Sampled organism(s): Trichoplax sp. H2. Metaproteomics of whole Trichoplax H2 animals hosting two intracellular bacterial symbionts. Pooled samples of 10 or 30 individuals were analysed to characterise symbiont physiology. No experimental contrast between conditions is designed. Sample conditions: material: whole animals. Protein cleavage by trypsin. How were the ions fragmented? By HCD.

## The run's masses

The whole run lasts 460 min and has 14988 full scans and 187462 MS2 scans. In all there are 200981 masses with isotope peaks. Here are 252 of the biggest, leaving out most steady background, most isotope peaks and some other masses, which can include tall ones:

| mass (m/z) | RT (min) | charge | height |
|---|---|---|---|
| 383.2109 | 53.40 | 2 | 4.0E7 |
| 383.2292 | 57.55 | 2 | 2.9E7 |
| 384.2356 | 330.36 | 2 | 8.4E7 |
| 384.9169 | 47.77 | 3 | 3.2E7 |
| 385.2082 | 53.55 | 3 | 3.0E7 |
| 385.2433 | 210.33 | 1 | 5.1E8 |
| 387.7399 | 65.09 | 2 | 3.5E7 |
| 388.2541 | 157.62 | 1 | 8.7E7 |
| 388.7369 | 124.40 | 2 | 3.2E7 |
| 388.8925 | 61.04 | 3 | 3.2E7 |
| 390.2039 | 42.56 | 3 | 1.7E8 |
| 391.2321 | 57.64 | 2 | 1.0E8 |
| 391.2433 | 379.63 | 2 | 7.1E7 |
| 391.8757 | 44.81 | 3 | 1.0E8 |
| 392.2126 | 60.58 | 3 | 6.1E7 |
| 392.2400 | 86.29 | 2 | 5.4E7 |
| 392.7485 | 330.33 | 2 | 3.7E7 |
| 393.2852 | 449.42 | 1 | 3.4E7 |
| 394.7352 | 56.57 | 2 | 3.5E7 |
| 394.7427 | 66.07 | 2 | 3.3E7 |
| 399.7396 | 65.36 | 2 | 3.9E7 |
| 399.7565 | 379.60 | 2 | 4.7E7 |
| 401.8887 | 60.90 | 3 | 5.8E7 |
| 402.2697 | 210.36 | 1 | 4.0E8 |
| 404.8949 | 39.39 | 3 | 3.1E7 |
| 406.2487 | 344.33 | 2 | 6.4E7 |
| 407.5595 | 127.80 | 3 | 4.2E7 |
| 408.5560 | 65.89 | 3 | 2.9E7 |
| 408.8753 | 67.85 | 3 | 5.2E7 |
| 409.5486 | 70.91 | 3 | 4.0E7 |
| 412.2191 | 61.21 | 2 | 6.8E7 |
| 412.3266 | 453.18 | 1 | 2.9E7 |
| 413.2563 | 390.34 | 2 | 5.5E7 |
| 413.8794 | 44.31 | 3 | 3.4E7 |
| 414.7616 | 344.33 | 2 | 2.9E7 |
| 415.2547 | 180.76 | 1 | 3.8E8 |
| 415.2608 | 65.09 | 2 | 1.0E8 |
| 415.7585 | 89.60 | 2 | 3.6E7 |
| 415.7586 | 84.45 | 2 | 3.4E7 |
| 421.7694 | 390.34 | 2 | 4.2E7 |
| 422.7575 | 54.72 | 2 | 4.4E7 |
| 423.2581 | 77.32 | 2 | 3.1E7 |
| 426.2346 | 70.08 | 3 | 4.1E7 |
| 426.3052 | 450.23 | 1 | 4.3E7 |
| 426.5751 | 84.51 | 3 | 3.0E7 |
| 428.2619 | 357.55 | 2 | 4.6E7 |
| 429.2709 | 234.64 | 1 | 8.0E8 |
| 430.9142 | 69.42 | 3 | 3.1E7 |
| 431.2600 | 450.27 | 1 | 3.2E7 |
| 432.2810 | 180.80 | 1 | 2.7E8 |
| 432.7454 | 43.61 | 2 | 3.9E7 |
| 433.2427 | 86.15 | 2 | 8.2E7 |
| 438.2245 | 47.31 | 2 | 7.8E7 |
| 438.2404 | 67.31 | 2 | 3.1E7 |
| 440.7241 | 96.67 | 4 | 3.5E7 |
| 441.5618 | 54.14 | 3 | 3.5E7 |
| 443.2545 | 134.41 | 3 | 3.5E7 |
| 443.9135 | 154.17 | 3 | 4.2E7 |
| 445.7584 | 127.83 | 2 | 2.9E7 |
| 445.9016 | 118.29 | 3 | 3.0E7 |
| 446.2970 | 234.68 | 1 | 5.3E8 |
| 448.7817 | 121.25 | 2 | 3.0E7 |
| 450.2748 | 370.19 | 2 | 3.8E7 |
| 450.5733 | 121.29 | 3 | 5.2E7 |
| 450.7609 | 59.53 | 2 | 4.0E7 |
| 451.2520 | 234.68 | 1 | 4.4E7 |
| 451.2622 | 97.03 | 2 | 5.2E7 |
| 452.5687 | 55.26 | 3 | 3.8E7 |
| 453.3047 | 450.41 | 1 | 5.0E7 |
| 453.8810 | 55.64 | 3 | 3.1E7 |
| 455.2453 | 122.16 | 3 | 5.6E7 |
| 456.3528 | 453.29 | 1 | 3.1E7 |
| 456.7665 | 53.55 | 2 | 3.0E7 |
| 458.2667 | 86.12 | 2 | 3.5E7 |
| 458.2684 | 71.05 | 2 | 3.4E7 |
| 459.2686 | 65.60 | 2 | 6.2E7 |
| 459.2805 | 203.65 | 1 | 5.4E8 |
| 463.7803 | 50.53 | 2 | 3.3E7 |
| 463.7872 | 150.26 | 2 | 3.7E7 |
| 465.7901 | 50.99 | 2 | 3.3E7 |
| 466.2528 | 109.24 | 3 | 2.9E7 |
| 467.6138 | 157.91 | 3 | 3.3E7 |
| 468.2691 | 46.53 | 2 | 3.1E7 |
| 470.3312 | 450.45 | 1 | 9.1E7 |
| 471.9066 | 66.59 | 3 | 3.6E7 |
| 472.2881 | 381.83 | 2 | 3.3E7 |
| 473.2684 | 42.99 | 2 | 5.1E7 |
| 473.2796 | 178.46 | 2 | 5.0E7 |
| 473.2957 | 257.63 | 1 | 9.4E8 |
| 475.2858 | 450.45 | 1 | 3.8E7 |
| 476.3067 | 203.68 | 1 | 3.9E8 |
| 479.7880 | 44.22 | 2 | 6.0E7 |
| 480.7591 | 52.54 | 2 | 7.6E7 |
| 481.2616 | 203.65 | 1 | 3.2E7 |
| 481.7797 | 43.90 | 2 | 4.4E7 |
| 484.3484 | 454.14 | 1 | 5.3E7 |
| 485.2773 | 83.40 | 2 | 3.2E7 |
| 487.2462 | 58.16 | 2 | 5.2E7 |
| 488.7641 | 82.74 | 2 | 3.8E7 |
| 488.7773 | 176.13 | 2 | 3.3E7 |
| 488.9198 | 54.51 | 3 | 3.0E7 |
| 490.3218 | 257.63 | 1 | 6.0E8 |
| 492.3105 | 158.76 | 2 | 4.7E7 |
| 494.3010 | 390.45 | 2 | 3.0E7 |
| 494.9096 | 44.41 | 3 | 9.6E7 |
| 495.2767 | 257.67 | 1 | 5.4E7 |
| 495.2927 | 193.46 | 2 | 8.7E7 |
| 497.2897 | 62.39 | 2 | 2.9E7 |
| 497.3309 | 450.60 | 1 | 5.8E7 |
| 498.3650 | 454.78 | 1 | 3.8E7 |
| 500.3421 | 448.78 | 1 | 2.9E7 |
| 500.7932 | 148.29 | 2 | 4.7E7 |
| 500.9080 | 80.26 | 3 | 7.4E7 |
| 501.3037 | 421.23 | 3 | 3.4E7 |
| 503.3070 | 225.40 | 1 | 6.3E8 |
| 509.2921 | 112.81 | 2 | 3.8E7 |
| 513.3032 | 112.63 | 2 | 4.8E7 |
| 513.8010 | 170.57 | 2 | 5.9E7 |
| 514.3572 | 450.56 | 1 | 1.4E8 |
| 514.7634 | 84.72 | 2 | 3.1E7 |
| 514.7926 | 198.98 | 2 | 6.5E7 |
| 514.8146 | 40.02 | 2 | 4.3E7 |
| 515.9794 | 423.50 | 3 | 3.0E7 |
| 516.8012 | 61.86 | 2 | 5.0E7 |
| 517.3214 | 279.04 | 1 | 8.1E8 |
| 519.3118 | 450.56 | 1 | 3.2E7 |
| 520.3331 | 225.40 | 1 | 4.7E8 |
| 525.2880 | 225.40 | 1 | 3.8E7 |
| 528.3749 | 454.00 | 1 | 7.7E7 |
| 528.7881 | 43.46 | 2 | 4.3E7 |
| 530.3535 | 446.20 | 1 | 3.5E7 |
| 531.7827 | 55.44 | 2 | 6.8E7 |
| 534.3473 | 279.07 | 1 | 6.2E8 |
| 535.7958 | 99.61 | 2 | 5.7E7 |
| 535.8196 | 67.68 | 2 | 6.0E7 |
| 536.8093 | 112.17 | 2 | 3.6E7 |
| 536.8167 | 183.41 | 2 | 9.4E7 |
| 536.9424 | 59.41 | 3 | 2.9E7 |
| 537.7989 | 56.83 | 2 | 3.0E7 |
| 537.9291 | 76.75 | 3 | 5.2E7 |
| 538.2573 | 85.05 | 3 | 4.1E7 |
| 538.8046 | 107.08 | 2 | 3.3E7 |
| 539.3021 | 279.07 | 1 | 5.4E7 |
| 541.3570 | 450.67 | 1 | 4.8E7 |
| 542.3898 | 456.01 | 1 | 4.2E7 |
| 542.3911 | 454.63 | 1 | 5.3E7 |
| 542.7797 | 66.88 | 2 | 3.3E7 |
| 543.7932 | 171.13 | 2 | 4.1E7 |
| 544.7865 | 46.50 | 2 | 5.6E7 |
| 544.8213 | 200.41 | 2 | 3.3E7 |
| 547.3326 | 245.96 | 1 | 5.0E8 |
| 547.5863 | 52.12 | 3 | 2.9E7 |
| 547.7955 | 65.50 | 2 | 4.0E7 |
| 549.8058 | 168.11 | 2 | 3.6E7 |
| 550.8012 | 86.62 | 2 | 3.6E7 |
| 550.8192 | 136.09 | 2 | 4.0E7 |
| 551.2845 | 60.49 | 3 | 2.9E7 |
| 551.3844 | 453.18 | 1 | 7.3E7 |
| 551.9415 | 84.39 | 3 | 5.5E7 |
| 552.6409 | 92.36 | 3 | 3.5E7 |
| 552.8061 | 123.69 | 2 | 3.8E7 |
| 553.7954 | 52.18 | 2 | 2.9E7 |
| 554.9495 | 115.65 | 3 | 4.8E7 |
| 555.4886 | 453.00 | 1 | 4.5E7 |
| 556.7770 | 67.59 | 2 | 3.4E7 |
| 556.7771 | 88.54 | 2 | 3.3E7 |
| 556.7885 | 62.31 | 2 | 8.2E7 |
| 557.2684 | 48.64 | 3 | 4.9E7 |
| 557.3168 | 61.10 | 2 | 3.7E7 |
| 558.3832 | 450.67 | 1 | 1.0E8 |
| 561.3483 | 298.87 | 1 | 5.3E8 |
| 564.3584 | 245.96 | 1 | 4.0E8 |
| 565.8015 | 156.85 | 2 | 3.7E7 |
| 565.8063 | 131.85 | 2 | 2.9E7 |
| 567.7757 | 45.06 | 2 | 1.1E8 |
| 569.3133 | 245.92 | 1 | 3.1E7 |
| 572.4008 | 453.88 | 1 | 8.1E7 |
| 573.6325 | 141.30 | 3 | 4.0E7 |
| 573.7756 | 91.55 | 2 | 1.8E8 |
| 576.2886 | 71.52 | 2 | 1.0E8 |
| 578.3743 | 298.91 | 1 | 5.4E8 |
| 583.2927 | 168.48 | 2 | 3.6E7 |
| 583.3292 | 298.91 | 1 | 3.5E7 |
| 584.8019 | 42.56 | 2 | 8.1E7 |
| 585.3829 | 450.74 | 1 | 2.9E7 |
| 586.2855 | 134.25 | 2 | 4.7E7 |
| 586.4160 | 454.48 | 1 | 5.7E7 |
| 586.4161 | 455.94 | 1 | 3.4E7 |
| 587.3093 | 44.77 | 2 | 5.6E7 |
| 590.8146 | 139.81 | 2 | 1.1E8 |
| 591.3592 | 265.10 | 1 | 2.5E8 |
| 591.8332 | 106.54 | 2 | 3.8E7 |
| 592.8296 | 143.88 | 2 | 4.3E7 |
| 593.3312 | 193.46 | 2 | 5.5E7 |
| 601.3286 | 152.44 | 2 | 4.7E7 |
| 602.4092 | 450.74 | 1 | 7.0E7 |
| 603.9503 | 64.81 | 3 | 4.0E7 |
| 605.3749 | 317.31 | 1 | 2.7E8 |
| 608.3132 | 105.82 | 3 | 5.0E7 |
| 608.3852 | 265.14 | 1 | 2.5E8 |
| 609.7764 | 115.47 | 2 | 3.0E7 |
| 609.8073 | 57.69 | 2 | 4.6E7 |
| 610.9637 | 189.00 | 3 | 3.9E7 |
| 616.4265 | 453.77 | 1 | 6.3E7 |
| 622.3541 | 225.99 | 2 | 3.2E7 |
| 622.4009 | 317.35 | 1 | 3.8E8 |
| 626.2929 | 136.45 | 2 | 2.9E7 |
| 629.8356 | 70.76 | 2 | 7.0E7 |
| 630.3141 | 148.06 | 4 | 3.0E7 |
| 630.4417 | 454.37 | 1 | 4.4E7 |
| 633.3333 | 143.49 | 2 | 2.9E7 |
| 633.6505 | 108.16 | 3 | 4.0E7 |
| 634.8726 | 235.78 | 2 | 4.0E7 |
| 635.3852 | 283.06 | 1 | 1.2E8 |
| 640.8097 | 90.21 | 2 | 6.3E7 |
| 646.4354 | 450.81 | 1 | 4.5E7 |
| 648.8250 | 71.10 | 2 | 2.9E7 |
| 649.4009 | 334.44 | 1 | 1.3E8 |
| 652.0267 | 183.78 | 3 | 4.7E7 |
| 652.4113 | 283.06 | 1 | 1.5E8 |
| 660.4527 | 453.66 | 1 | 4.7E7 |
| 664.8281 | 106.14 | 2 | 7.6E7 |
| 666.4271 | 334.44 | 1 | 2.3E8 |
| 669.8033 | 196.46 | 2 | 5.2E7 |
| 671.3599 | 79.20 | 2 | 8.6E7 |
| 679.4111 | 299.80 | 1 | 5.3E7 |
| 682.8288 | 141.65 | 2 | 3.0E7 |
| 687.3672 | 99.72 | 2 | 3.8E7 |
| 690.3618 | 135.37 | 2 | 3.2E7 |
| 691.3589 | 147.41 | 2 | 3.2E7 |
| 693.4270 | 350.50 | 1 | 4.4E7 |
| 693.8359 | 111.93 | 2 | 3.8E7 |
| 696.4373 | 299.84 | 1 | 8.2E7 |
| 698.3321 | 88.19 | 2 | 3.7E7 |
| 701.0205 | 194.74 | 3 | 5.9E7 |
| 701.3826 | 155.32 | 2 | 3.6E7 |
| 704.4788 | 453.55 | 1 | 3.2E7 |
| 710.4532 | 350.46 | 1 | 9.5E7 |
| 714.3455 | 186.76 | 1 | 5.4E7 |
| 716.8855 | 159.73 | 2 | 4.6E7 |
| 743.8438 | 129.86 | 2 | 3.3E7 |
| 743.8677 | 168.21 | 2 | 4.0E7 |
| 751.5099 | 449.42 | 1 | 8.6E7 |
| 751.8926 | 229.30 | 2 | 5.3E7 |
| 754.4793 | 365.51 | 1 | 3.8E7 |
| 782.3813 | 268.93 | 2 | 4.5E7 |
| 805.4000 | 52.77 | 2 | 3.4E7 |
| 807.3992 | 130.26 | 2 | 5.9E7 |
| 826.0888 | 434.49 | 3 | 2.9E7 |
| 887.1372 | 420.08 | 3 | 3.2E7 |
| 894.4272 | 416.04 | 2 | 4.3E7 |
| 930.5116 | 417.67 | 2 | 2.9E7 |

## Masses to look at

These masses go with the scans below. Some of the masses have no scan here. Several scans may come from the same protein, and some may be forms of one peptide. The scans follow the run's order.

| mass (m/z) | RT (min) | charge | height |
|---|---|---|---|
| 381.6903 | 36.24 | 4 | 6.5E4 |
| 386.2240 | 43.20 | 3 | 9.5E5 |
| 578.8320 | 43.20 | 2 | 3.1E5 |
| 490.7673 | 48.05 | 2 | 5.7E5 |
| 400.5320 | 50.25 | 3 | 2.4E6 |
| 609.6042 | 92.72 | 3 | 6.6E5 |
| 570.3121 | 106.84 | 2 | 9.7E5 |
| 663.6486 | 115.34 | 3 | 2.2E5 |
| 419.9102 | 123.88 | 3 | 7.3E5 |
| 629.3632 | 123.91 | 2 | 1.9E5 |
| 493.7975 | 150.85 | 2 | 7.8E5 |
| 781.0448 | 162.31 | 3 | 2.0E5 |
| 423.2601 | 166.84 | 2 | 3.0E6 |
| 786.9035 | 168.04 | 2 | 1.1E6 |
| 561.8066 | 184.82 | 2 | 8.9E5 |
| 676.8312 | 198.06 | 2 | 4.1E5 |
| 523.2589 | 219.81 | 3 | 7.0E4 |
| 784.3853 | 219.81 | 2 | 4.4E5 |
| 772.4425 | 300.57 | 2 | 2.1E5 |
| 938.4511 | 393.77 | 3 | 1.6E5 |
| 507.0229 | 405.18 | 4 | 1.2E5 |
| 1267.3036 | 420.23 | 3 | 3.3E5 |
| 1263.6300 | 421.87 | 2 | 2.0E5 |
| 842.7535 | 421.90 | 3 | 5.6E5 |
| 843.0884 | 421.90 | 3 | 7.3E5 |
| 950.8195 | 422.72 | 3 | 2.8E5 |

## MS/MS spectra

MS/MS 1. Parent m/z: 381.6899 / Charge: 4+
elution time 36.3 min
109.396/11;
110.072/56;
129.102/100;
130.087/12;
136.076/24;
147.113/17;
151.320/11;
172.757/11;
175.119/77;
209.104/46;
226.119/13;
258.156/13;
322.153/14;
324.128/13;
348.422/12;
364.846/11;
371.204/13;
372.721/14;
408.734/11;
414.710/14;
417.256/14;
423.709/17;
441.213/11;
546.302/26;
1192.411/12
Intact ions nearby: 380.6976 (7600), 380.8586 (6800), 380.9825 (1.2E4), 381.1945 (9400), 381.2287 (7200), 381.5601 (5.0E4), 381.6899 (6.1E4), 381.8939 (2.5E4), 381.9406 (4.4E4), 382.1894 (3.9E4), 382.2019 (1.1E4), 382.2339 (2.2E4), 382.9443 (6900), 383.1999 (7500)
Candidate peptides:
#1 AHDKGHVTINEM(ox)R, fair, 75%
Source protein: Protein kinase domain-containing protein (TRIADDRAFT_57838, B3S1P7, Trichoplax adhaerens), if the peptide is right
Fragment ions:
  110.07 H immonium
  175.12 y(1)
  209.10 b(2)
  258.16 y(2)-CH4SO
  322.15 y(2)
  324.13 b(3)
  414.71 b(8)-H2O++
  423.71 b(8)++

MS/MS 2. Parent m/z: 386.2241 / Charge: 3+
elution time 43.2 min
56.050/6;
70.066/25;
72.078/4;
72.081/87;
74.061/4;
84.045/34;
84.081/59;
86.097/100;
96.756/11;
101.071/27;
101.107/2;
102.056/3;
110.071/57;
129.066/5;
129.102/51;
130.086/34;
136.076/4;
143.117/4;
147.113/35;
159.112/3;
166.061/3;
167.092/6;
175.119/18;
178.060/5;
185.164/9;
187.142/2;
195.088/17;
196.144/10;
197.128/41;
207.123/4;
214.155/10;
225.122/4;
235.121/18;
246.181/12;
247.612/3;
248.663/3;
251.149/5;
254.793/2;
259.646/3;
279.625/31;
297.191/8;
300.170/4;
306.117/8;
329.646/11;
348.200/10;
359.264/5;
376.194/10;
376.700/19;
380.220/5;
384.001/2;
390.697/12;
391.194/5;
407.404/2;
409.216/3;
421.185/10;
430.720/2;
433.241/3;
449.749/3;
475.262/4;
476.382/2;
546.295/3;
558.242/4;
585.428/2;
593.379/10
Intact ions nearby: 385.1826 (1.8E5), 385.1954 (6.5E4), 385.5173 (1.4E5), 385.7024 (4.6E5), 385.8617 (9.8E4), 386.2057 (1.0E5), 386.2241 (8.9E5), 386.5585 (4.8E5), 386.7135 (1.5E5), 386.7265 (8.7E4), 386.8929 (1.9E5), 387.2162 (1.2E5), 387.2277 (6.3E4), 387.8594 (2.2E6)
Candidate peptides:
#1 QLQGHPHIVK, firm, 98%
Source protein: Protein kinase domain-containing protein (TRIADDRAFT_57838, B3S1P7, Trichoplax adhaerens)
Fragment ions:
  70.07 P immonium
  72.08 V immonium
  74.06 y(1)++
  84.05 Q-NH3 immonium
  84.08 K-NH3 immonium
  86.10 L/I immonium
  101.07 a(1)
  101.11 K immonium
  110.07 H immonium
  129.10 y(1)-H2O
  130.09 y(1)-NH3
  147.11 y(1)
  167.09 internal GH-CO
  195.09 internal GH
  207.12 internal HP-CO
  214.16 a(2)
  225.12 b(2)-NH3
  235.12 internal HP
  246.18 y(2)
  248.66 y(4)++
  251.15 internal HI
  297.19 y(5)++
  348.20 internal PHI
  359.26 y(3)
  380.22 precursor-H2O+++
  390.70 b(7)-H2O++
  391.19 b(7)-NH3++
  409.22 b(4)-H2O
  449.75 y(8)-NH3++
  593.38 y(5)

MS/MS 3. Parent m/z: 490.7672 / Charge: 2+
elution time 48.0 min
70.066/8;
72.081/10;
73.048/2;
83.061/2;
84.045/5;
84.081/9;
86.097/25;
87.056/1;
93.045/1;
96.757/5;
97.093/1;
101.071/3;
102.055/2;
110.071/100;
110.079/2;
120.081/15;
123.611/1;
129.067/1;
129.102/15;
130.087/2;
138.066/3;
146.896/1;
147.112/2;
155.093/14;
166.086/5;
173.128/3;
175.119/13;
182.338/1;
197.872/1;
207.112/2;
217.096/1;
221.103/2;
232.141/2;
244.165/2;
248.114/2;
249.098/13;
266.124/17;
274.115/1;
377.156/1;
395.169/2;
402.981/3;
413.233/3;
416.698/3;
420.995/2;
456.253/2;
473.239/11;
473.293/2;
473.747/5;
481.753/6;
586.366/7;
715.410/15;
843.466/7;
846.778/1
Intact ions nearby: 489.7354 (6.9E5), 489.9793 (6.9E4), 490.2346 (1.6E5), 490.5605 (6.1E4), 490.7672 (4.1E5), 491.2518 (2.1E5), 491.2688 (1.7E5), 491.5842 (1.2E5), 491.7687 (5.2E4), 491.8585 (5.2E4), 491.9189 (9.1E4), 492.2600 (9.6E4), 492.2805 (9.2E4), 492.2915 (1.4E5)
Candidate peptides:
#1 HQSDKPLR, good, 85%
Source protein: FYVE-type domain-containing protein (TRIADDRAFT_63513, B3RLQ3, Trichoplax adhaerens)
Fragment ions:
  70.07 P immonium
  84.05 Q-NH3 immonium
  84.08 K-NH3 immonium
  86.10 L/I immonium
  101.07 Q immonium
  110.07 H immonium
  175.12 y(1)
  248.11 b(2)-H2O
  249.10 b(2)-NH3
  266.12 b(2)
  413.23 y(7)-H2O++
  481.75 precursor-H2O++
  715.41 y(6)
  843.47 y(7)

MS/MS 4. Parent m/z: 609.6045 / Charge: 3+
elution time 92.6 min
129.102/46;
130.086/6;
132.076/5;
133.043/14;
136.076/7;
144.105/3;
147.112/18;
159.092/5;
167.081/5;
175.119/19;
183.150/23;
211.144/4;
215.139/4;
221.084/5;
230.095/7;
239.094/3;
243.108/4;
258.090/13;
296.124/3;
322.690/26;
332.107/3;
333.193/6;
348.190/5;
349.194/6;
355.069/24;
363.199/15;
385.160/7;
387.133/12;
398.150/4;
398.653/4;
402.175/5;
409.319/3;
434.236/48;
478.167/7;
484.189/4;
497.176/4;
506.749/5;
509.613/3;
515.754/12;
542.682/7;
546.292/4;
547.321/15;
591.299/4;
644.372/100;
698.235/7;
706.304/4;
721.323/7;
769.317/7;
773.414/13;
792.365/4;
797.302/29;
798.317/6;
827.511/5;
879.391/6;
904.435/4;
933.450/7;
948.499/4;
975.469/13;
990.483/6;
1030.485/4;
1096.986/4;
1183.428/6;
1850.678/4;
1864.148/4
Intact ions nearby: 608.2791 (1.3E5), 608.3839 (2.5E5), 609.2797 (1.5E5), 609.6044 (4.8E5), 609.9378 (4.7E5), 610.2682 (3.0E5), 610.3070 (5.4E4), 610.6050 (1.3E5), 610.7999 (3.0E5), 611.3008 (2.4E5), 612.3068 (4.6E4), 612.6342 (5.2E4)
Candidate peptides:
#1 C(pyrocam)KEHC(cam)VPC(cam)EPLATSR, fair, 70%
Source protein: Alkylglycerone-phosphate synthase (TRIADDRAFT_31058, B3S8N9, Trichoplax adhaerens), if the peptide is right
Fragment ions:
  133.04 C(cam) immonium
  175.12 y(1)
  183.15 internal PL-CO
  211.14 internal PL
  230.10 internal PC(cam)-CO
  258.09 internal PC(cam)
  322.69 y(6)++
  363.20 y(3)
  387.13 internal PC(cam)E
  434.24 y(4)
  484.19 internal PC(cam)EP
  506.75 y(9)-H2O++
  515.75 y(9)++
  547.32 y(5)
  644.37 y(6)
  698.24 b(5)
  773.41 y(7)
  797.30 b(6)
  933.45 y(8)
  1030.49 y(9)
  1183.43 b(9)

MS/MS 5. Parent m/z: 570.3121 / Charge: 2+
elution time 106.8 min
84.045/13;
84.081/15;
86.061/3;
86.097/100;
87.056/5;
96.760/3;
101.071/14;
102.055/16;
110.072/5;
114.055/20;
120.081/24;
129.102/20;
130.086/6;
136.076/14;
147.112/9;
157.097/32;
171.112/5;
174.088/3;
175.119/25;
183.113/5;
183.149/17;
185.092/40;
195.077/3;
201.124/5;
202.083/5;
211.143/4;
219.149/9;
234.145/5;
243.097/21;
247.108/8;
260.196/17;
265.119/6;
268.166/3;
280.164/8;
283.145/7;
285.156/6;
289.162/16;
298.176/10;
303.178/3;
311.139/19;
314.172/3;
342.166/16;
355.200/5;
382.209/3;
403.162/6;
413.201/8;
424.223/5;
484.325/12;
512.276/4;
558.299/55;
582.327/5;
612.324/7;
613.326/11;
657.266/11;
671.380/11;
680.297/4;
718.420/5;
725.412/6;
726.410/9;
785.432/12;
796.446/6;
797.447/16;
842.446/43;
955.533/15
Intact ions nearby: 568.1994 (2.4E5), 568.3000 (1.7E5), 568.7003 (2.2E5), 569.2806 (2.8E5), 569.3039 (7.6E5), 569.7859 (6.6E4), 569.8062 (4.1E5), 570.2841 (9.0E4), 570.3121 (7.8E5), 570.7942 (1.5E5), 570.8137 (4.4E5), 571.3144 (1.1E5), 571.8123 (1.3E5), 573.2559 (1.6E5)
Candidate peptides:
#1 SPIGNLPTGQR, firm, 99%
Source protein: Protein kinase domain-containing protein (TRIADDRAFT_57838, B3S1P7, Trichoplax adhaerens)
Fragment ions:
  84.05 Q-NH3 immonium
  86.10 L/I immonium
  87.06 N immonium
  101.07 Q immonium
  157.10 a(2)
  171.11 internal IG
  175.12 y(1)
  183.15 internal PI-CO
  185.09 b(2)
  211.14 internal PI
  268.17 internal PIG
  280.16 b(3)-H2O
  285.16 internal IGN
  298.18 b(3)
  303.18 y(2)
  355.20 b(4)
  382.21 internal PIGN
  558.30 y(5)
  582.33 b(6)
  671.38 y(6)
  785.43 y(7)
  842.45 y(8)
  955.53 y(9)

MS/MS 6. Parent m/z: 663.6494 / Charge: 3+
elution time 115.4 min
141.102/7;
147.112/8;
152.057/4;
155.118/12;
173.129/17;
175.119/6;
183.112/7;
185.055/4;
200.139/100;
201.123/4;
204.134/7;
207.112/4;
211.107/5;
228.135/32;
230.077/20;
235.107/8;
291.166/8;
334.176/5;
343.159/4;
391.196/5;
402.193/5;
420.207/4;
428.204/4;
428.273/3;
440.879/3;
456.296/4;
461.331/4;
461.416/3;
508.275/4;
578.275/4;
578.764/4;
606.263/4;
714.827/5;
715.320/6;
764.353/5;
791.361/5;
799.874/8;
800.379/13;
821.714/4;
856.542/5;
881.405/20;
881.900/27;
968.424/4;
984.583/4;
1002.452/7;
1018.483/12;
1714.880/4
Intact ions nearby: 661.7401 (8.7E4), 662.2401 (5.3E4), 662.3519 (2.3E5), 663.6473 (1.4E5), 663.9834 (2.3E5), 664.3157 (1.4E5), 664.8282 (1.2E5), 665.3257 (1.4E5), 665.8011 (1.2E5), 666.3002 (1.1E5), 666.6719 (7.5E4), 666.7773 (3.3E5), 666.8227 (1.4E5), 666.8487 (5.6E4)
Candidate peptides:
#1 NIYAVASDHGGLNAGEESGK, firm, 99%
Source protein: Alkylglycerone-phosphate synthase (TRIADDRAFT_31058, B3S8N9, Trichoplax adhaerens)
Fragment ions:
  147.11 y(1)
  200.14 a(2)
  204.13 y(2)
  207.11 internal YA-CO
  211.11 b(2)-NH3
  228.14 b(2)
  235.11 internal YA
  291.17 y(3)
  334.18 internal YAV
  391.20 b(3)
  402.19 y(4)-H2O
  420.21 y(4)
  578.28 y(12)++
  606.26 y(6)
  714.83 y(15)++
  764.35 y(16)++
  791.36 y(8)
  799.87 y(17)++
  800.38 y(17)++ isotope
  881.41 y(18)++
  881.90 y(18)++ isotope
  1018.48 y(11)

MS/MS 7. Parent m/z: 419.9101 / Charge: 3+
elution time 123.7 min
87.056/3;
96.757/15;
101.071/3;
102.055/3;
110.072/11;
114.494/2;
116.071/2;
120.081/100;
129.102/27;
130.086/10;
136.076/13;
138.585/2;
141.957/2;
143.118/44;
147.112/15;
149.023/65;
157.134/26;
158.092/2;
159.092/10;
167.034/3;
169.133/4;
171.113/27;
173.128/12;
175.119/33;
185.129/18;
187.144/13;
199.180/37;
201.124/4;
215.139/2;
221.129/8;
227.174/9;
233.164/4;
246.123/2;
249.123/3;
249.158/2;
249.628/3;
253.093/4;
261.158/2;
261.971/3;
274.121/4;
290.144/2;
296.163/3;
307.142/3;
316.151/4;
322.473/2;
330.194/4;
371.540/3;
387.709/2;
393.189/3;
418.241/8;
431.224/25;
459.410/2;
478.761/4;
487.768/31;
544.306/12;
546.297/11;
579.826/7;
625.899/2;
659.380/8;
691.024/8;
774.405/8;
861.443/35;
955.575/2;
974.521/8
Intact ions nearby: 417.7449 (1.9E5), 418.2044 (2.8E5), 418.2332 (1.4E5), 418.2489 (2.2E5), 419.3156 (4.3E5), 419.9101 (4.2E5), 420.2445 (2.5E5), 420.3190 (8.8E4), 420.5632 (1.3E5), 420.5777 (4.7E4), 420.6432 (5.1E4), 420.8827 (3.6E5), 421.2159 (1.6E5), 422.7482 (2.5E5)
Candidate peptides:
#1 VALISDIQKDR, firm, 99%
Source protein: 5-formyltetrahydrofolate cyclo-ligase (TRIADDRAFT_54064, B3RR04, Trichoplax adhaerens)
Fragment ions:
  101.07 Q immonium
  143.12 a(2)
  158.09 y(1)-NH3
  171.11 b(2)
  175.12 y(1)
  290.14 y(2)
  316.15 internal ISD
  330.19 y(5)++
  387.71 y(6)++
  418.24 y(3)
  431.22 y(7)++
  478.76 y(8)-H2O++
  487.77 y(8)++
  544.31 y(9)++
  546.30 y(4)
  579.83 y(10)++
  659.38 y(5)
  774.41 y(6)
  861.44 y(7)
  974.52 y(8)

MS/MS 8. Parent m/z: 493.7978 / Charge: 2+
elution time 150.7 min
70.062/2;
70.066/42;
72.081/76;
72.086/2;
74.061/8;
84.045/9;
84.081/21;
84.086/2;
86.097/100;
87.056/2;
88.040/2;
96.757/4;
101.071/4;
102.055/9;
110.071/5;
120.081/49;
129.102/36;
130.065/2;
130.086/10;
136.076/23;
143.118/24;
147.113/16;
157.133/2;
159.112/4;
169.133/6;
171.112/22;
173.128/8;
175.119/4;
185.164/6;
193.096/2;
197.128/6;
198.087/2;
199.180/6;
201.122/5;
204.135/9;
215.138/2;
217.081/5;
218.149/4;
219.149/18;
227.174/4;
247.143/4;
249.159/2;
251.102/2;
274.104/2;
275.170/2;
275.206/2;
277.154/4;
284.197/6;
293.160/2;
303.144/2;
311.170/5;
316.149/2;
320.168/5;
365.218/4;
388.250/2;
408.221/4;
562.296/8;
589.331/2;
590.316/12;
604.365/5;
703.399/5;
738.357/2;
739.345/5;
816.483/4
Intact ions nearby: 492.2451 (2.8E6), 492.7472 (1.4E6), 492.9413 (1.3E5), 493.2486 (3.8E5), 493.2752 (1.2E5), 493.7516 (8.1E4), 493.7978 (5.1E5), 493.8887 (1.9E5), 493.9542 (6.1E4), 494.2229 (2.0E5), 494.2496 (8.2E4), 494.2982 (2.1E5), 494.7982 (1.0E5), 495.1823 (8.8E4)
Against scan 7, the neutral mass is about 271.13 Da lighter. Shared peaks include scan 7's b(2). Moved by the same mass: that scan's y(3) to 147.11 (y(1) here), y(4) to 275.17 (y(2) here), y(5) to 388.25 (y(3) here), y(7) to 590.32 (y(5) here), y(8) to 703.40 (y(6) here).
Candidate peptides:
#1 VALISDIQK, firm, 99%
Source protein: 5-formyltetrahydrofolate cyclo-ligase (TRIADDRAFT_54064, B3RR04, Trichoplax adhaerens)
Fragment ions:
  72.08 V immonium
  84.05 Q-NH3 immonium
  84.08 K-NH3 immonium
  86.10 L/I immonium
  88.04 D immonium
  101.07 Q immonium
  129.10 y(1)-H2O
  130.09 y(1)-NH3
  143.12 a(2)
  147.11 y(1)
  171.11 b(2)
  173.13 internal IS-CO
  199.18 internal LI-CO
  201.12 internal IS
  227.17 internal LI
  275.17 y(2)
  284.20 b(3)
  316.15 internal ISD
  388.25 y(3)
  590.32 y(5)
  703.40 y(6)
  816.48 y(7)

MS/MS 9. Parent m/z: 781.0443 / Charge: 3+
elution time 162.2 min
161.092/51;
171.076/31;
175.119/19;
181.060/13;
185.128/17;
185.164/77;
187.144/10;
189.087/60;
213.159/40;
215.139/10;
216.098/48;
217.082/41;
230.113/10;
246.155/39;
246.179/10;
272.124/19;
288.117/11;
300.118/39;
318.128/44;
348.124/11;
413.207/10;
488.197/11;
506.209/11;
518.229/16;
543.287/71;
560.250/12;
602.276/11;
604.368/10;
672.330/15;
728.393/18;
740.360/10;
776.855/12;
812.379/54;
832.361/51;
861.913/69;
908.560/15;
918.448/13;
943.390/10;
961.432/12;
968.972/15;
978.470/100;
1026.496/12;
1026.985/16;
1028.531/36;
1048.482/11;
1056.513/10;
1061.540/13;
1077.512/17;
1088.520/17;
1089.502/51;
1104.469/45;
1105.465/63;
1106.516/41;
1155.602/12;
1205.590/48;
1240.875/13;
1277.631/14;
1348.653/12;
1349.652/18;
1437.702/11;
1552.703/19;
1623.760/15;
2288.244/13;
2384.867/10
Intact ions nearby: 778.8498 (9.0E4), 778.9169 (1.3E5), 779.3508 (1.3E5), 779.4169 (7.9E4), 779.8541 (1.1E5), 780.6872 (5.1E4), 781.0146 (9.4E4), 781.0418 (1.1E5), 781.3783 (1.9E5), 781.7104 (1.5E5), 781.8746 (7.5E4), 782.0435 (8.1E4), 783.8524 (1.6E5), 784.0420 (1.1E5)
Candidate peptides:
#1 STTDTIVADTMVQGSDDTEKVK, firm, 99%
Source protein: MARVEL domain-containing protein (TRIADDRAFT_57757, B3S0B8, Trichoplax adhaerens)
Fragment ions:
  161.09 a(2)
  171.08 b(2)-H2O
  185.16 internal IV-CO
  187.14 internal TI-CO
  189.09 b(2)
  213.16 internal IV
  215.14 internal TI
  217.08 internal TD
  246.18 y(2)
  272.12 b(3)-H2O
  288.12 internal ADT
  300.12 internal TTD-H2O
  318.13 internal TTD
  348.12 internal DTM
  488.20 b(5)-H2O
  506.21 b(5)
  604.37 y(5)
  776.86 y(14)++
  812.38 y(15)++
  861.91 y(16)++
  918.45 y(17)++
  961.43 y(9)-NH3
  968.97 y(18)++
  978.47 y(9)
  1026.50 y(19)++
  1048.48 b(20)++
  1088.52 y(10)-H2O
  1089.50 y(10)-NH3
  1106.52 y(10)
  1205.59 y(11)
  1437.70 y(13)
  1552.70 y(14)
  1623.76 y(15)

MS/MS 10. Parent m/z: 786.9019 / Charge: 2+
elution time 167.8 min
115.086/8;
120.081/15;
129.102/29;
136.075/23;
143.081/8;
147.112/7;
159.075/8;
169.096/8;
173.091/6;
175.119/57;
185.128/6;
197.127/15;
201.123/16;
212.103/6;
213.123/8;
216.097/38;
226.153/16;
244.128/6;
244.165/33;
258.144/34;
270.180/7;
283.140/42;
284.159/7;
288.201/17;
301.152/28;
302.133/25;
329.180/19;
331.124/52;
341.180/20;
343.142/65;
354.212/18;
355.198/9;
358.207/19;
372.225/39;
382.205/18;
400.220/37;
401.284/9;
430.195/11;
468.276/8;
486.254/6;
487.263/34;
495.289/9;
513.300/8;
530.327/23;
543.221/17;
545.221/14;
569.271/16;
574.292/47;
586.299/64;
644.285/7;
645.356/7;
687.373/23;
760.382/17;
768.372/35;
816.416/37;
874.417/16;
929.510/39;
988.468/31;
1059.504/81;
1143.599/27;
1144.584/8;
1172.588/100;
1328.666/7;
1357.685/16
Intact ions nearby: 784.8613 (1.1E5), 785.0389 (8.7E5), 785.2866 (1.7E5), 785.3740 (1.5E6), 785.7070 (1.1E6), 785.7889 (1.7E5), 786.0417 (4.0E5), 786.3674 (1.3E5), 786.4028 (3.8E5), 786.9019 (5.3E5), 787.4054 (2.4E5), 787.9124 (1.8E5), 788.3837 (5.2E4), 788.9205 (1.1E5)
Candidate peptides:
#1 SQDVDVIEISPSQR, good, 90%
Source protein: Protein kinase domain-containing protein (TRIADDRAFT_57838, B3S1P7, Trichoplax adhaerens)
Fragment ions:
  175.12 y(1)
  216.10 b(2)
  331.12 b(3)
  430.20 b(4)
  487.26 y(4)
  545.22 b(5)
  574.29 y(5)
  644.29 b(6)
  687.37 y(6)
  816.42 y(7)
  929.51 y(8)
  1143.60 y(10)
  1357.69 y(12)
Apparently also in the isolation window: AATGVLANNDDELIR, 2+, precursor 786.40. Ions: b(2) 143.08, b(3) 244.13, y(2) 288.20, b(4) 301.15, b(5) 400.22, y(3) 401.28, b(6) 513.30, y(4) 530.33, y(5) 645.36, y(6) 760.38, y(8) 988.47, y(9) 1059.50, y(10) 1172.59

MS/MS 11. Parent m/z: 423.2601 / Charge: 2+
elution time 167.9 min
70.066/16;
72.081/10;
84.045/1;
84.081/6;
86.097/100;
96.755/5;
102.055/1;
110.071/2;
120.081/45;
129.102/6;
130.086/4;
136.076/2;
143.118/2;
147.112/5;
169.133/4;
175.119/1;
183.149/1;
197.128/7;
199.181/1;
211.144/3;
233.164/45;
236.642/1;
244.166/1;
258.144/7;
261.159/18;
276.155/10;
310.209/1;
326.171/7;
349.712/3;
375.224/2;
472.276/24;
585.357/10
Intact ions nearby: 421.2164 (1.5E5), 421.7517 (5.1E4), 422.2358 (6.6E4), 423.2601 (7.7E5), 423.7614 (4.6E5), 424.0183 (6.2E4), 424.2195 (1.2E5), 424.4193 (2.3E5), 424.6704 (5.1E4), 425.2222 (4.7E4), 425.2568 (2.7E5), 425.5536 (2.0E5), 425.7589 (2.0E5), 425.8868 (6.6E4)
Candidate peptides:
#1 LFLPVEK, firm, 99%
Source protein: CFA20 domain-containing protein (TRIADDRAFT_23937, B3RVF7, Trichoplax adhaerens)
Fragment ions:
  70.07 P immonium
  72.08 V immonium
  84.05 E-H2O immonium
  84.08 K-NH3 immonium
  86.10 L/I immonium
  102.06 E immonium
  120.08 F immonium
  129.10 y(1)-H2O
  130.09 y(1)-NH3
  147.11 y(1)
  169.13 internal PV-CO
  183.15 internal LP-CO
  197.13 internal PV
  211.14 internal LP
  233.16 a(2)
  236.64 y(4)++
  258.14 y(2)-H2O
  261.16 b(2)
  276.16 y(2)
  326.17 internal PVE
  375.22 y(3)
  472.28 y(4)
  585.36 y(5)

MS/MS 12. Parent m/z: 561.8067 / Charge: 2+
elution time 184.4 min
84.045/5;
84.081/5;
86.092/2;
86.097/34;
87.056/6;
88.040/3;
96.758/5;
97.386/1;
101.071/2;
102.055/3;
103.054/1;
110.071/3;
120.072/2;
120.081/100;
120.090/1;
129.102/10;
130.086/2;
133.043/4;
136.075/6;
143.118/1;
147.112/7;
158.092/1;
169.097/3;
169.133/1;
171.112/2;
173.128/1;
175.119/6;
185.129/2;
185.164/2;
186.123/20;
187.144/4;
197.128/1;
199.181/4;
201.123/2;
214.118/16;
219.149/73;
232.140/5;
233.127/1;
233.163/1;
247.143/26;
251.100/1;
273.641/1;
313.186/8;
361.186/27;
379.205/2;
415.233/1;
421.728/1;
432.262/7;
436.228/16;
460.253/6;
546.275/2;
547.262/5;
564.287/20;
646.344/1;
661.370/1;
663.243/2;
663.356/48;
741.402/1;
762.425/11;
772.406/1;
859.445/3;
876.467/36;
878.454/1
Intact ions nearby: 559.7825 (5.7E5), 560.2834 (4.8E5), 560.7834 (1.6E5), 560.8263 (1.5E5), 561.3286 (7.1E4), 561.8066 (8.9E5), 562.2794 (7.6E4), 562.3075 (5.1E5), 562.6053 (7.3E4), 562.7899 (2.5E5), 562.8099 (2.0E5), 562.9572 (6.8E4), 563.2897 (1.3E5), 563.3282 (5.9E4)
Candidate peptides:
#1 FVNVVQGFGR, firm, 99%
Source protein: Ubiquitin-like domain-containing protein (TRIADDRAFT_63138, B3S7G8, Trichoplax adhaerens)
Fragment ions:
  84.05 Q-NH3 immonium
  87.06 N immonium
  101.07 Q immonium
  120.08 F immonium
  158.09 y(1)-NH3
  175.12 y(1)
  186.12 internal VN-CO
  214.12 internal VN
  219.15 a(2)
  232.14 y(2)
  247.14 b(2)
  313.19 internal VNV
  361.19 b(3)
  379.21 y(3)
  432.26 a(4)
  436.23 y(4)
  460.25 b(4)
  547.26 y(5)-NH3
  564.29 y(5)
  663.36 y(6)
  762.43 y(7)
  859.45 y(8)-NH3
  876.47 y(8)

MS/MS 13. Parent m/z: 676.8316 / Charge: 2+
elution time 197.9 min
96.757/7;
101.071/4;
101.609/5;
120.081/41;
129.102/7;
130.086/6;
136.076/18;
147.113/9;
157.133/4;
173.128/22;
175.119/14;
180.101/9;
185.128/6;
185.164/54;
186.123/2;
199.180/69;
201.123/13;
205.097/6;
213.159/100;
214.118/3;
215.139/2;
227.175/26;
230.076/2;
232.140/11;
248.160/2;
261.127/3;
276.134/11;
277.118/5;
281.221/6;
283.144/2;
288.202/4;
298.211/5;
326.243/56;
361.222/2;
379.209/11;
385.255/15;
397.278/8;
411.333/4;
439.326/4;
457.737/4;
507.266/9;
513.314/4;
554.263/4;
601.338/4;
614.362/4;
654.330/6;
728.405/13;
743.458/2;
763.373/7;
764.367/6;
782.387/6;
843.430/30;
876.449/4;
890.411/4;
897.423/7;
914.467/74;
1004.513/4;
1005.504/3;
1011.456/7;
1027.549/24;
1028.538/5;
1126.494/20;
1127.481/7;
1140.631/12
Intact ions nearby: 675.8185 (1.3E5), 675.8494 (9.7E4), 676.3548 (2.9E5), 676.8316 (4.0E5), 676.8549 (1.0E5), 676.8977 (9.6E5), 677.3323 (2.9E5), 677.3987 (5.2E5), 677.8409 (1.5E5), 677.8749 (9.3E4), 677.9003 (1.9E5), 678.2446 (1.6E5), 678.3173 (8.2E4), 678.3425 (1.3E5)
Candidate peptides:
#1 LLDNDQFQFGR, firm, 99%
Source protein: Alkylglycerone-phosphate synthase (TRIADDRAFT_31058, B3S8N9, Trichoplax adhaerens)
Fragment ions:
  101.07 Q immonium
  120.08 F immonium
  175.12 y(1)
  199.18 a(2)
  227.18 b(2)
  232.14 y(2)
  379.21 y(3)
  507.27 y(4)
  654.33 y(5)
  782.39 y(6)
  897.42 y(7)
  1011.46 y(8)
  1126.49 y(9)

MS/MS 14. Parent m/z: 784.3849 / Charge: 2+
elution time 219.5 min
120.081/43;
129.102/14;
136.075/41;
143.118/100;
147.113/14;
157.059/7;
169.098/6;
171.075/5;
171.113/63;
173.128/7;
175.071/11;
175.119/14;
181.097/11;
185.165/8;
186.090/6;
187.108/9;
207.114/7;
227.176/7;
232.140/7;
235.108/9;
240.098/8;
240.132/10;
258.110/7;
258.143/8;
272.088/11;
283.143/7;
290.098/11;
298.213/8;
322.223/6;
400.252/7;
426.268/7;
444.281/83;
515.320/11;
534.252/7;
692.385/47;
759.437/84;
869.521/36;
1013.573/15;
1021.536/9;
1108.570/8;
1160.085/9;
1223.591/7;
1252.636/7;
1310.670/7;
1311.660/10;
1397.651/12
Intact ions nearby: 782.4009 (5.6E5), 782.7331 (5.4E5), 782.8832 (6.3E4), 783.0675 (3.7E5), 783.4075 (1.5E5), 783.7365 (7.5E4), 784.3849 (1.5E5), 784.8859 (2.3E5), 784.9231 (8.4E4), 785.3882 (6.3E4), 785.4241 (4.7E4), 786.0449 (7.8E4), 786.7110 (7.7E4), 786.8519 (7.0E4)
Candidate peptides:
#1 AVSSDSFDPFAPTVK, firm, 99%
Source protein: Protein kinase domain-containing protein (TRIADDRAFT_57838, B3S1P7, Trichoplax adhaerens)
Fragment ions:
  120.08 F immonium
  129.10 y(1)-H2O
  143.12 a(2)
  147.11 y(1)
  157.06 internal SS-H2O
  169.10 internal AP
  171.11 b(2)
  175.07 internal SS
  187.11 internal VS
  207.11 internal SF-CO
  235.11 internal SF
  240.13 b(3)-H2O
  258.14 b(3)
  272.09 internal SSD-H2O
  290.10 internal SSD
  426.27 y(4)-H2O
  444.28 y(4)
  515.32 y(5)
  759.44 y(7)
  1021.54 y(9)
  1108.57 y(10)
  1223.59 y(11)
  1397.65 y(13)

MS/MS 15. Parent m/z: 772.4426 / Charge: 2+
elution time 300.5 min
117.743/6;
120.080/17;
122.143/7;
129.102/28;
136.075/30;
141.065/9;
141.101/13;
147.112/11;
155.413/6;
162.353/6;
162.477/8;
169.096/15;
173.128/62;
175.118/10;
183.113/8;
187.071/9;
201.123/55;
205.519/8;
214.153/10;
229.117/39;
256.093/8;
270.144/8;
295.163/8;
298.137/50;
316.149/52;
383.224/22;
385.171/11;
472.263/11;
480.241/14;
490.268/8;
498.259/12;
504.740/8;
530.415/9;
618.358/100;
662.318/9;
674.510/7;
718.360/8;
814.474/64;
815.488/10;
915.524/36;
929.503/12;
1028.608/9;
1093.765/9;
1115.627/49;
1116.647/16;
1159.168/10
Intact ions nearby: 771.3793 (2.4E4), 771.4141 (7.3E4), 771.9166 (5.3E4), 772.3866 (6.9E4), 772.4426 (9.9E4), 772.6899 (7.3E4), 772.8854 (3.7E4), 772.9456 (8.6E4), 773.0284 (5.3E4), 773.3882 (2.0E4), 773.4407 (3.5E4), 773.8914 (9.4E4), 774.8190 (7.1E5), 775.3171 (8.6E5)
Candidate peptides:
#1 LDSISITPVPLFNK, firm, 99%
Source protein: Protein kinase domain-containing protein (TRIADDRAFT_57838, B3S1P7, Trichoplax adhaerens)
Fragment ions:
  120.08 F immonium
  129.10 y(1)-H2O
  147.11 y(1)
  201.12 a(2)
  229.12 b(2)
  298.14 b(3)-H2O
  316.15 b(3)
  618.36 y(5)
  814.47 y(7)
  915.52 y(8)
  1028.61 y(9)

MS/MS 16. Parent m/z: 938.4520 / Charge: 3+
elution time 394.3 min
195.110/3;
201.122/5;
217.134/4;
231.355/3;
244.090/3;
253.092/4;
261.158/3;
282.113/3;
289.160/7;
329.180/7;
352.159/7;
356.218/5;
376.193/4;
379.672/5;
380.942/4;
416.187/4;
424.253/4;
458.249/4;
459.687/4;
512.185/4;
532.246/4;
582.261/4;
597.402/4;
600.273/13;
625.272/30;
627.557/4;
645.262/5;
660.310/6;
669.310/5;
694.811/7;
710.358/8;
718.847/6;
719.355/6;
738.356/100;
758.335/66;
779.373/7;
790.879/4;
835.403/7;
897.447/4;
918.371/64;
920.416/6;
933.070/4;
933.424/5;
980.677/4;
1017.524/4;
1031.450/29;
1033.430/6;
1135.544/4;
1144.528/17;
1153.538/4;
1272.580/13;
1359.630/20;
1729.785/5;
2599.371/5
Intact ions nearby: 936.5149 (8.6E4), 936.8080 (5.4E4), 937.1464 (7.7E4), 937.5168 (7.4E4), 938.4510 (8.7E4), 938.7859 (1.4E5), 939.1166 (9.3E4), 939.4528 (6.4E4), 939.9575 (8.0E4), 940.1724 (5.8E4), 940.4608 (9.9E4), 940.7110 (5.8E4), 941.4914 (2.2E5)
Candidate peptides:
#1 HDVC(cam)IIPFGGGTTVSGALLC(cam)PENENR, firm, 99%
Source protein: Alkylglycerone-phosphate synthase (TRIADDRAFT_31058, B3S8N9, Trichoplax adhaerens)
Fragment ions:
  201.12 internal TV
  244.09 internal EN
  253.09 b(2)
  289.16 y(2)
  329.18 internal SGAL
  352.16 b(3)
  379.67 y(6)++
  416.19 internal PFGGG
  459.69 y(7)++
  512.19 b(4)
  532.25 y(4)
  625.27 b(5)
  669.31 b(13)-H2O++
  710.36 a(6)
  718.85 b(14)-H2O++
  719.36 b(14)-H2O++ isotope
  738.36 b(6)
  758.34 y(6)
  790.88 b(16)-H2O++
  835.40 b(7)
  918.37 y(7)
  1031.45 y(8)
  1135.54 b(11)-H2O
  1144.53 y(9)
  1153.54 b(11)
  1272.58 y(11)
  1359.63 y(12)

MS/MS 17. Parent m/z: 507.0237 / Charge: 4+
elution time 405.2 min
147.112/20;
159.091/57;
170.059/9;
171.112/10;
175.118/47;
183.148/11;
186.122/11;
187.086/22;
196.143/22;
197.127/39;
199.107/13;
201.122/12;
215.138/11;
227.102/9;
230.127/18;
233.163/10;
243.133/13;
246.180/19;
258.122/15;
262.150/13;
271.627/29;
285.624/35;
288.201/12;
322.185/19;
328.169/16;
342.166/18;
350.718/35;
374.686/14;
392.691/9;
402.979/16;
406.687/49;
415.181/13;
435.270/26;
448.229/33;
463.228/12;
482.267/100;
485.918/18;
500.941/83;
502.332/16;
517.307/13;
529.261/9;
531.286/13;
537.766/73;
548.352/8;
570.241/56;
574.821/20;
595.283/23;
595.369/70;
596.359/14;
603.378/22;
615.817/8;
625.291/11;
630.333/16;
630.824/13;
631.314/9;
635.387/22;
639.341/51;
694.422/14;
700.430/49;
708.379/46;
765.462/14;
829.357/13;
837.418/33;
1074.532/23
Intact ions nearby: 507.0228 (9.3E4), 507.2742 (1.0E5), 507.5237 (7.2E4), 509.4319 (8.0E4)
Candidate peptides:
#1 RIPDIVAWPENHDHVVK, good, 90%
Source protein: Alkylglycerone-phosphate synthase (TRIADDRAFT_31058, B3S8N9, Trichoplax adhaerens)
Fragment ions:
  147.11 y(1)
  159.09 W immonium
  175.12 b(3)-H2O++
  246.18 y(2)
  482.27 b(4)
  529.26 y(9)-NH3++
  537.77 y(9)++
  694.42 b(6)
  765.46 b(7)
  1074.53 y(9)
Apparently also in the isolation window: M(ox)REHLELFWSR, 3+, precursor 507.25. Ions: y(2) 262.15, y(3) 448.23, b(4) 570.24, y(5) 708.38, y(6) 837.42

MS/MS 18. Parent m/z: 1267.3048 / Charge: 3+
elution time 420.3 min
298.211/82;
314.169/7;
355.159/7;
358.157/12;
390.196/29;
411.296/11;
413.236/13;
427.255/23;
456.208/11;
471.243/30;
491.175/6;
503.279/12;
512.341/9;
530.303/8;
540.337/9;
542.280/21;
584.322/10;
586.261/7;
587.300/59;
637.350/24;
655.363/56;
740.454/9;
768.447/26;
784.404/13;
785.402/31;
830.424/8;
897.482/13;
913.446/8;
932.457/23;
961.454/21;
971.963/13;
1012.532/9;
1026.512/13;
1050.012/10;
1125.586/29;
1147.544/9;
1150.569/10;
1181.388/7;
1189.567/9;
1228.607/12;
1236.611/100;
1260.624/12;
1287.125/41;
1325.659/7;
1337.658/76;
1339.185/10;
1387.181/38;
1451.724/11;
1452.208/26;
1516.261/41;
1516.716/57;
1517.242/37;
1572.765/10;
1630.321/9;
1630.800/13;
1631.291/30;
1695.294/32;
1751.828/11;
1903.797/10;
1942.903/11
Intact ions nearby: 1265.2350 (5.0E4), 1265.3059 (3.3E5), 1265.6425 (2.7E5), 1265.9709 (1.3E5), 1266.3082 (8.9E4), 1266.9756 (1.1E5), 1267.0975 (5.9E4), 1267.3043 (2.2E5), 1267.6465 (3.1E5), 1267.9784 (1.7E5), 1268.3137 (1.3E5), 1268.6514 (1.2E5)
Candidate peptides:
#1 ALLLEDIEEVTTPLYRPPEMIDLWSNQEINEK picked at isotope +1, firm, 99%
Source protein: Protein kinase domain-containing protein (TRIADDRAFT_57838, B3S1P7, Trichoplax adhaerens)
Fragment ions:
  298.21 b(3)
  358.16 internal LED
  390.20 y(3)
  411.30 b(4)
  413.24 internal TTPL
  471.24 internal LLED
  503.28 y(4)
  512.34 a(5)
  530.30 internal PLYR
  540.34 b(5)
  637.35 b(6)-H2O
  655.36 b(6)
  740.45 a(7)
  768.45 b(7)
  897.48 b(8)
  961.45 y(8)
  971.96 y(16)++
  1050.01 y(17)++
  1125.59 b(10)
  1147.54 y(9)
  1236.61 y(20)++
  1260.62 y(10)
  1287.13 y(21)++
  1337.66 y(22)++
  1387.18 y(23)++
  1451.72 y(24)++
  1516.26 y(25)++
  1572.77 y(26)++
  1942.90 y(16)

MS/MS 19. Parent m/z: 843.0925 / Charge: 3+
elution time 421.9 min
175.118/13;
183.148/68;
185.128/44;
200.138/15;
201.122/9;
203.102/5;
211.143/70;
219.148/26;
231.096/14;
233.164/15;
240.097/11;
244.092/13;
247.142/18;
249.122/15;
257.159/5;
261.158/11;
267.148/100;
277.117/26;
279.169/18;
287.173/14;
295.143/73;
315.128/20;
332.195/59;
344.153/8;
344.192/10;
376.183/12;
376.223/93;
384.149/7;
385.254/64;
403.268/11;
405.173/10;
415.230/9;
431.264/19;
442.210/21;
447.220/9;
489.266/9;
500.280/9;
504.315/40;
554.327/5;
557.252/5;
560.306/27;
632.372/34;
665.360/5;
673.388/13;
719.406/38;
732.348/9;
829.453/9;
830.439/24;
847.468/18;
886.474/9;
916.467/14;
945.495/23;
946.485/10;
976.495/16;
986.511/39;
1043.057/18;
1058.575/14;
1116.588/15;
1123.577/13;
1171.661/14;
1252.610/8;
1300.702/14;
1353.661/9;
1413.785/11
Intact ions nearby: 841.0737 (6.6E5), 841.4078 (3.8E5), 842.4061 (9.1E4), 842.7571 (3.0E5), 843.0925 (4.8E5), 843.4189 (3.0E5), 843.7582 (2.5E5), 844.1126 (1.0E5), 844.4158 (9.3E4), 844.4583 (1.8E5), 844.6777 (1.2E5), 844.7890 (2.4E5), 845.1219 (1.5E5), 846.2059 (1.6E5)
Candidate peptides:
#1 AIFVELNEAWTEFEQSGAKPLF picked at isotope +1, firm, 99%
Source protein: Protein kinase domain-containing protein (TRIADDRAFT_57838, B3S1P7, Trichoplax adhaerens)
Fragment ions:
  185.13 b(2)
  257.16 internal GAK
  261.16 y(2)-H2O
  279.17 y(2)
  315.13 internal NEA
  332.20 b(3)
  344.15 internal QSGA
  344.19 internal SGAK
  376.18 internal FVE
  376.22 y(3)
  403.27 a(4)
  405.17 internal FEQ
  415.23 y(8)-H2O++
  431.26 b(4)
  489.27 internal IFVE
  504.32 y(4)
  560.31 b(5)
  632.37 y(6)
  673.39 b(6)
  719.41 y(7)
  829.45 y(8)-H2O
  830.44 y(8)-NH3
  847.47 y(8)
  916.47 b(8)
  976.50 y(9)
  1123.58 y(10)
  1252.61 y(11)
  1353.66 y(12)

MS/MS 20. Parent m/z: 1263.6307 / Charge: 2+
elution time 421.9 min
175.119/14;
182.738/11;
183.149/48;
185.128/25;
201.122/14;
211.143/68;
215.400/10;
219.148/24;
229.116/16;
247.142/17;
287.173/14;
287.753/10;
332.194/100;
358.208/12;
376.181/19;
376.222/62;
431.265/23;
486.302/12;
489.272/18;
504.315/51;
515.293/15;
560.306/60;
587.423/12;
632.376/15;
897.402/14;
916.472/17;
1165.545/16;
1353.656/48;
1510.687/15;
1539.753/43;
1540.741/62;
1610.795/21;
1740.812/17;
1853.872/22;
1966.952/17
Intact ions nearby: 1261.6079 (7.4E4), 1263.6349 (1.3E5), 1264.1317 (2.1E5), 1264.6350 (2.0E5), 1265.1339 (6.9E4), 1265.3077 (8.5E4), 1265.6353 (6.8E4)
Candidate peptides:
#1 AIFVELNEAWTEFEQSGAKPLF, firm, 99%
Source protein: Protein kinase domain-containing protein (TRIADDRAFT_57838, B3S1P7, Trichoplax adhaerens)
Fragment ions:
  183.15 internal PL-CO
  185.13 b(2)
  201.12 internal VE-CO
  211.14 internal PL
  219.15 internal FV-CO
  229.12 internal VE
  247.14 internal FV
  332.19 b(3)
  376.22 y(3)
  431.27 b(4)
  486.30 y(4)-H2O
  489.27 internal IFVE
  504.32 y(4)
  560.31 b(5)
  632.38 y(6)
  916.47 b(8)
  1353.66 y(12)
  1539.75 y(13)
  1610.80 y(14)
  1853.87 y(16)
  1966.95 y(17)

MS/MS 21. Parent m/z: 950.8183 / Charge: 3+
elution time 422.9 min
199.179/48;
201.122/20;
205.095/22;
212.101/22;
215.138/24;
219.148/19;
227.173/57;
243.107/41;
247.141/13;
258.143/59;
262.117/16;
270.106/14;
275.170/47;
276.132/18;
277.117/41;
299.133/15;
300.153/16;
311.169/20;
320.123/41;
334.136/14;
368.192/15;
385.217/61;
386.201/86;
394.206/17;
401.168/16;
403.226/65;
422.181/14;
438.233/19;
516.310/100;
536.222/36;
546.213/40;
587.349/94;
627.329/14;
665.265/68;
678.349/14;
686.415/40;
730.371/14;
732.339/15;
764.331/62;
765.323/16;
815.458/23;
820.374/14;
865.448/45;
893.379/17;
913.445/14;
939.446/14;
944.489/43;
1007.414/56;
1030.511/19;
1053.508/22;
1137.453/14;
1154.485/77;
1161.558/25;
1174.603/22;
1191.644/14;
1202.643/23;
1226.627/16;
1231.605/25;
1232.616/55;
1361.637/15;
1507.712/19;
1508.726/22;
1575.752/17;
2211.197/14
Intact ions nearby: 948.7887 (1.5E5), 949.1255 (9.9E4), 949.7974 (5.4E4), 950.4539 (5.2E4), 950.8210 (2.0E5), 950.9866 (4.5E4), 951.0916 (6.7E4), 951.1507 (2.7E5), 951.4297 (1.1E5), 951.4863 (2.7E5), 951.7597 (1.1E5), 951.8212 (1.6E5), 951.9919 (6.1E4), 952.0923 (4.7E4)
Candidate peptides:
#1 GFDPNSLSLVTIVFEGTEEEVALQQK, firm, 99%
Source protein: Alkylglycerone-phosphate synthase (TRIADDRAFT_31058, B3S8N9, Trichoplax adhaerens)
Fragment ions:
  205.10 b(2)
  258.14 y(2)-NH3
  275.17 y(2)
  299.13 internal PNS
  300.15 internal EVA
  320.12 b(3)
  334.14 internal FEG
  385.22 y(3)-H2O
  386.20 y(3)-NH3
  403.23 y(3)
  516.31 y(4)
  587.35 y(5)
  686.42 y(6)
  815.46 y(7)
  913.45 b(9)-H2O
  944.49 y(8)
  1030.51 b(10)
  1174.60 y(10)
  1226.63 b(12)-H2O
  1231.61 y(11)
  1507.71 y(13)
  1508.73 y(13) isotope

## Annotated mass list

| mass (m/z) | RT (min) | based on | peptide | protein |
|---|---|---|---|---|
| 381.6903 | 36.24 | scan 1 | AHDKGHVTINEM(ox)R (uncertain) | Protein kinase domain-containing protein (B3S1P7), if the peptide is right |
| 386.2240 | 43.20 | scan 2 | QLQGHPHIVK | Protein kinase domain-containing protein (B3S1P7) |
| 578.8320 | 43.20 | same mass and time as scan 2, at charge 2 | QLQGHPHIVK | Protein kinase domain-containing protein (B3S1P7) |
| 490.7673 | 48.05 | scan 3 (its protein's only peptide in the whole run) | HQSDKPLR | FYVE-type domain-containing protein (B3RLQ3) (rests on one peptide) |
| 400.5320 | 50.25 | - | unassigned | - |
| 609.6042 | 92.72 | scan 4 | C(pyrocam)KEHC(cam)VPC(cam)EPLATSR (uncertain) | Alkylglycerone-phosphate synthase (B3S8N9), if the peptide is right |
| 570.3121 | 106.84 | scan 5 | SPIGNLPTGQR | Protein kinase domain-containing protein (B3S1P7) |
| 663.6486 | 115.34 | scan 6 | NIYAVASDHGGLNAGEESGK | Alkylglycerone-phosphate synthase (B3S8N9) |
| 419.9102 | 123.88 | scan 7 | VALISDIQKDR | 5-formyltetrahydrofolate cyclo-ligase (B3RR04) |
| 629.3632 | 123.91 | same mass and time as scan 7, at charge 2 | VALISDIQKDR | 5-formyltetrahydrofolate cyclo-ligase (B3RR04) |
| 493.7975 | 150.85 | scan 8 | VALISDIQK | 5-formyltetrahydrofolate cyclo-ligase (B3RR04) |
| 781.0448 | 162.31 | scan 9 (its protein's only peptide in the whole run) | STTDTIVADTMVQGSDDTEKVK | MARVEL domain-containing protein (B3S0B8) (rests on one peptide) |
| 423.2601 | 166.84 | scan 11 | LFLPVEK | CFA20 domain-containing protein (B3RVF7) |
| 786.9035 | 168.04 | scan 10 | SQDVDVIEISPSQR | Protein kinase domain-containing protein (B3S1P7) |
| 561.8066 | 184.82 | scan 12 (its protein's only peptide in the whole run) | FVNVVQGFGR | Ubiquitin-like domain-containing protein (B3S7G8) (rests on one peptide) |
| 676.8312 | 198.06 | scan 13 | LLDNDQFQFGR | Alkylglycerone-phosphate synthase (B3S8N9) |
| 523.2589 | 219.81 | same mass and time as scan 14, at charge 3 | AVSSDSFDPFAPTVK | Protein kinase domain-containing protein (B3S1P7) |
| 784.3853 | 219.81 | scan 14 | AVSSDSFDPFAPTVK | Protein kinase domain-containing protein (B3S1P7) |
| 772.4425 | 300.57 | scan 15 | LDSISITPVPLFNK | Protein kinase domain-containing protein (B3S1P7) |
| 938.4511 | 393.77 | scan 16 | HDVC(cam)IIPFGGGTTVSGALLC(cam)PENENR | Alkylglycerone-phosphate synthase (B3S8N9) |
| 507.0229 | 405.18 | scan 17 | RIPDIVAWPENHDHVVK | Alkylglycerone-phosphate synthase (B3S8N9) |
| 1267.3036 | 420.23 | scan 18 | ALLLEDIEEVTTPLYRPPEMIDLWSNQEINEK picked at isotope +1 | Protein kinase domain-containing protein (B3S1P7) |
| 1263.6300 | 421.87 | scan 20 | AIFVELNEAWTEFEQSGAKPLF | Protein kinase domain-containing protein (B3S1P7) |
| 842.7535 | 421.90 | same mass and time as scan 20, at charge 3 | AIFVELNEAWTEFEQSGAKPLF | Protein kinase domain-containing protein (B3S1P7) |
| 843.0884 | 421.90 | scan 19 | AIFVELNEAWTEFEQSGAKPLF picked at isotope +1 | Protein kinase domain-containing protein (B3S1P7) |
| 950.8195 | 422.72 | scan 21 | GFDPNSLSLVTIVFEGTEEEVALQQK | Alkylglycerone-phosphate synthase (B3S8N9) |

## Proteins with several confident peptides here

- Scans 2, 5, 10, 14, 15, 18, 19 and 20: 7 peptides of Protein kinase domain-containing protein (TRIADDRAFT_57838, B3S1P7, Trichoplax adhaerens). These scans cover residues 7-16, 132-163, 451-464, 488-501, 823-837, 993-1003 and 1140-1161 of its 1161 residues. Scan 1 may belong here too.
- Scans 6, 13, 16, 17 and 21: 5 peptides of Alkylglycerone-phosphate synthase (TRIADDRAFT_31058, B3S8N9, Trichoplax adhaerens). These scans cover residues 118-134, 142-167, 334-344 and 371-416 of its 575 residues. Scan 4 may belong here too.
- Scans 7 and 8: 2 peptides of 5-formyltetrahydrofolate cyclo-ligase (TRIADDRAFT_54064, B3RR04, Trichoplax adhaerens). These scans cover residues 22-32 of its 201 residues.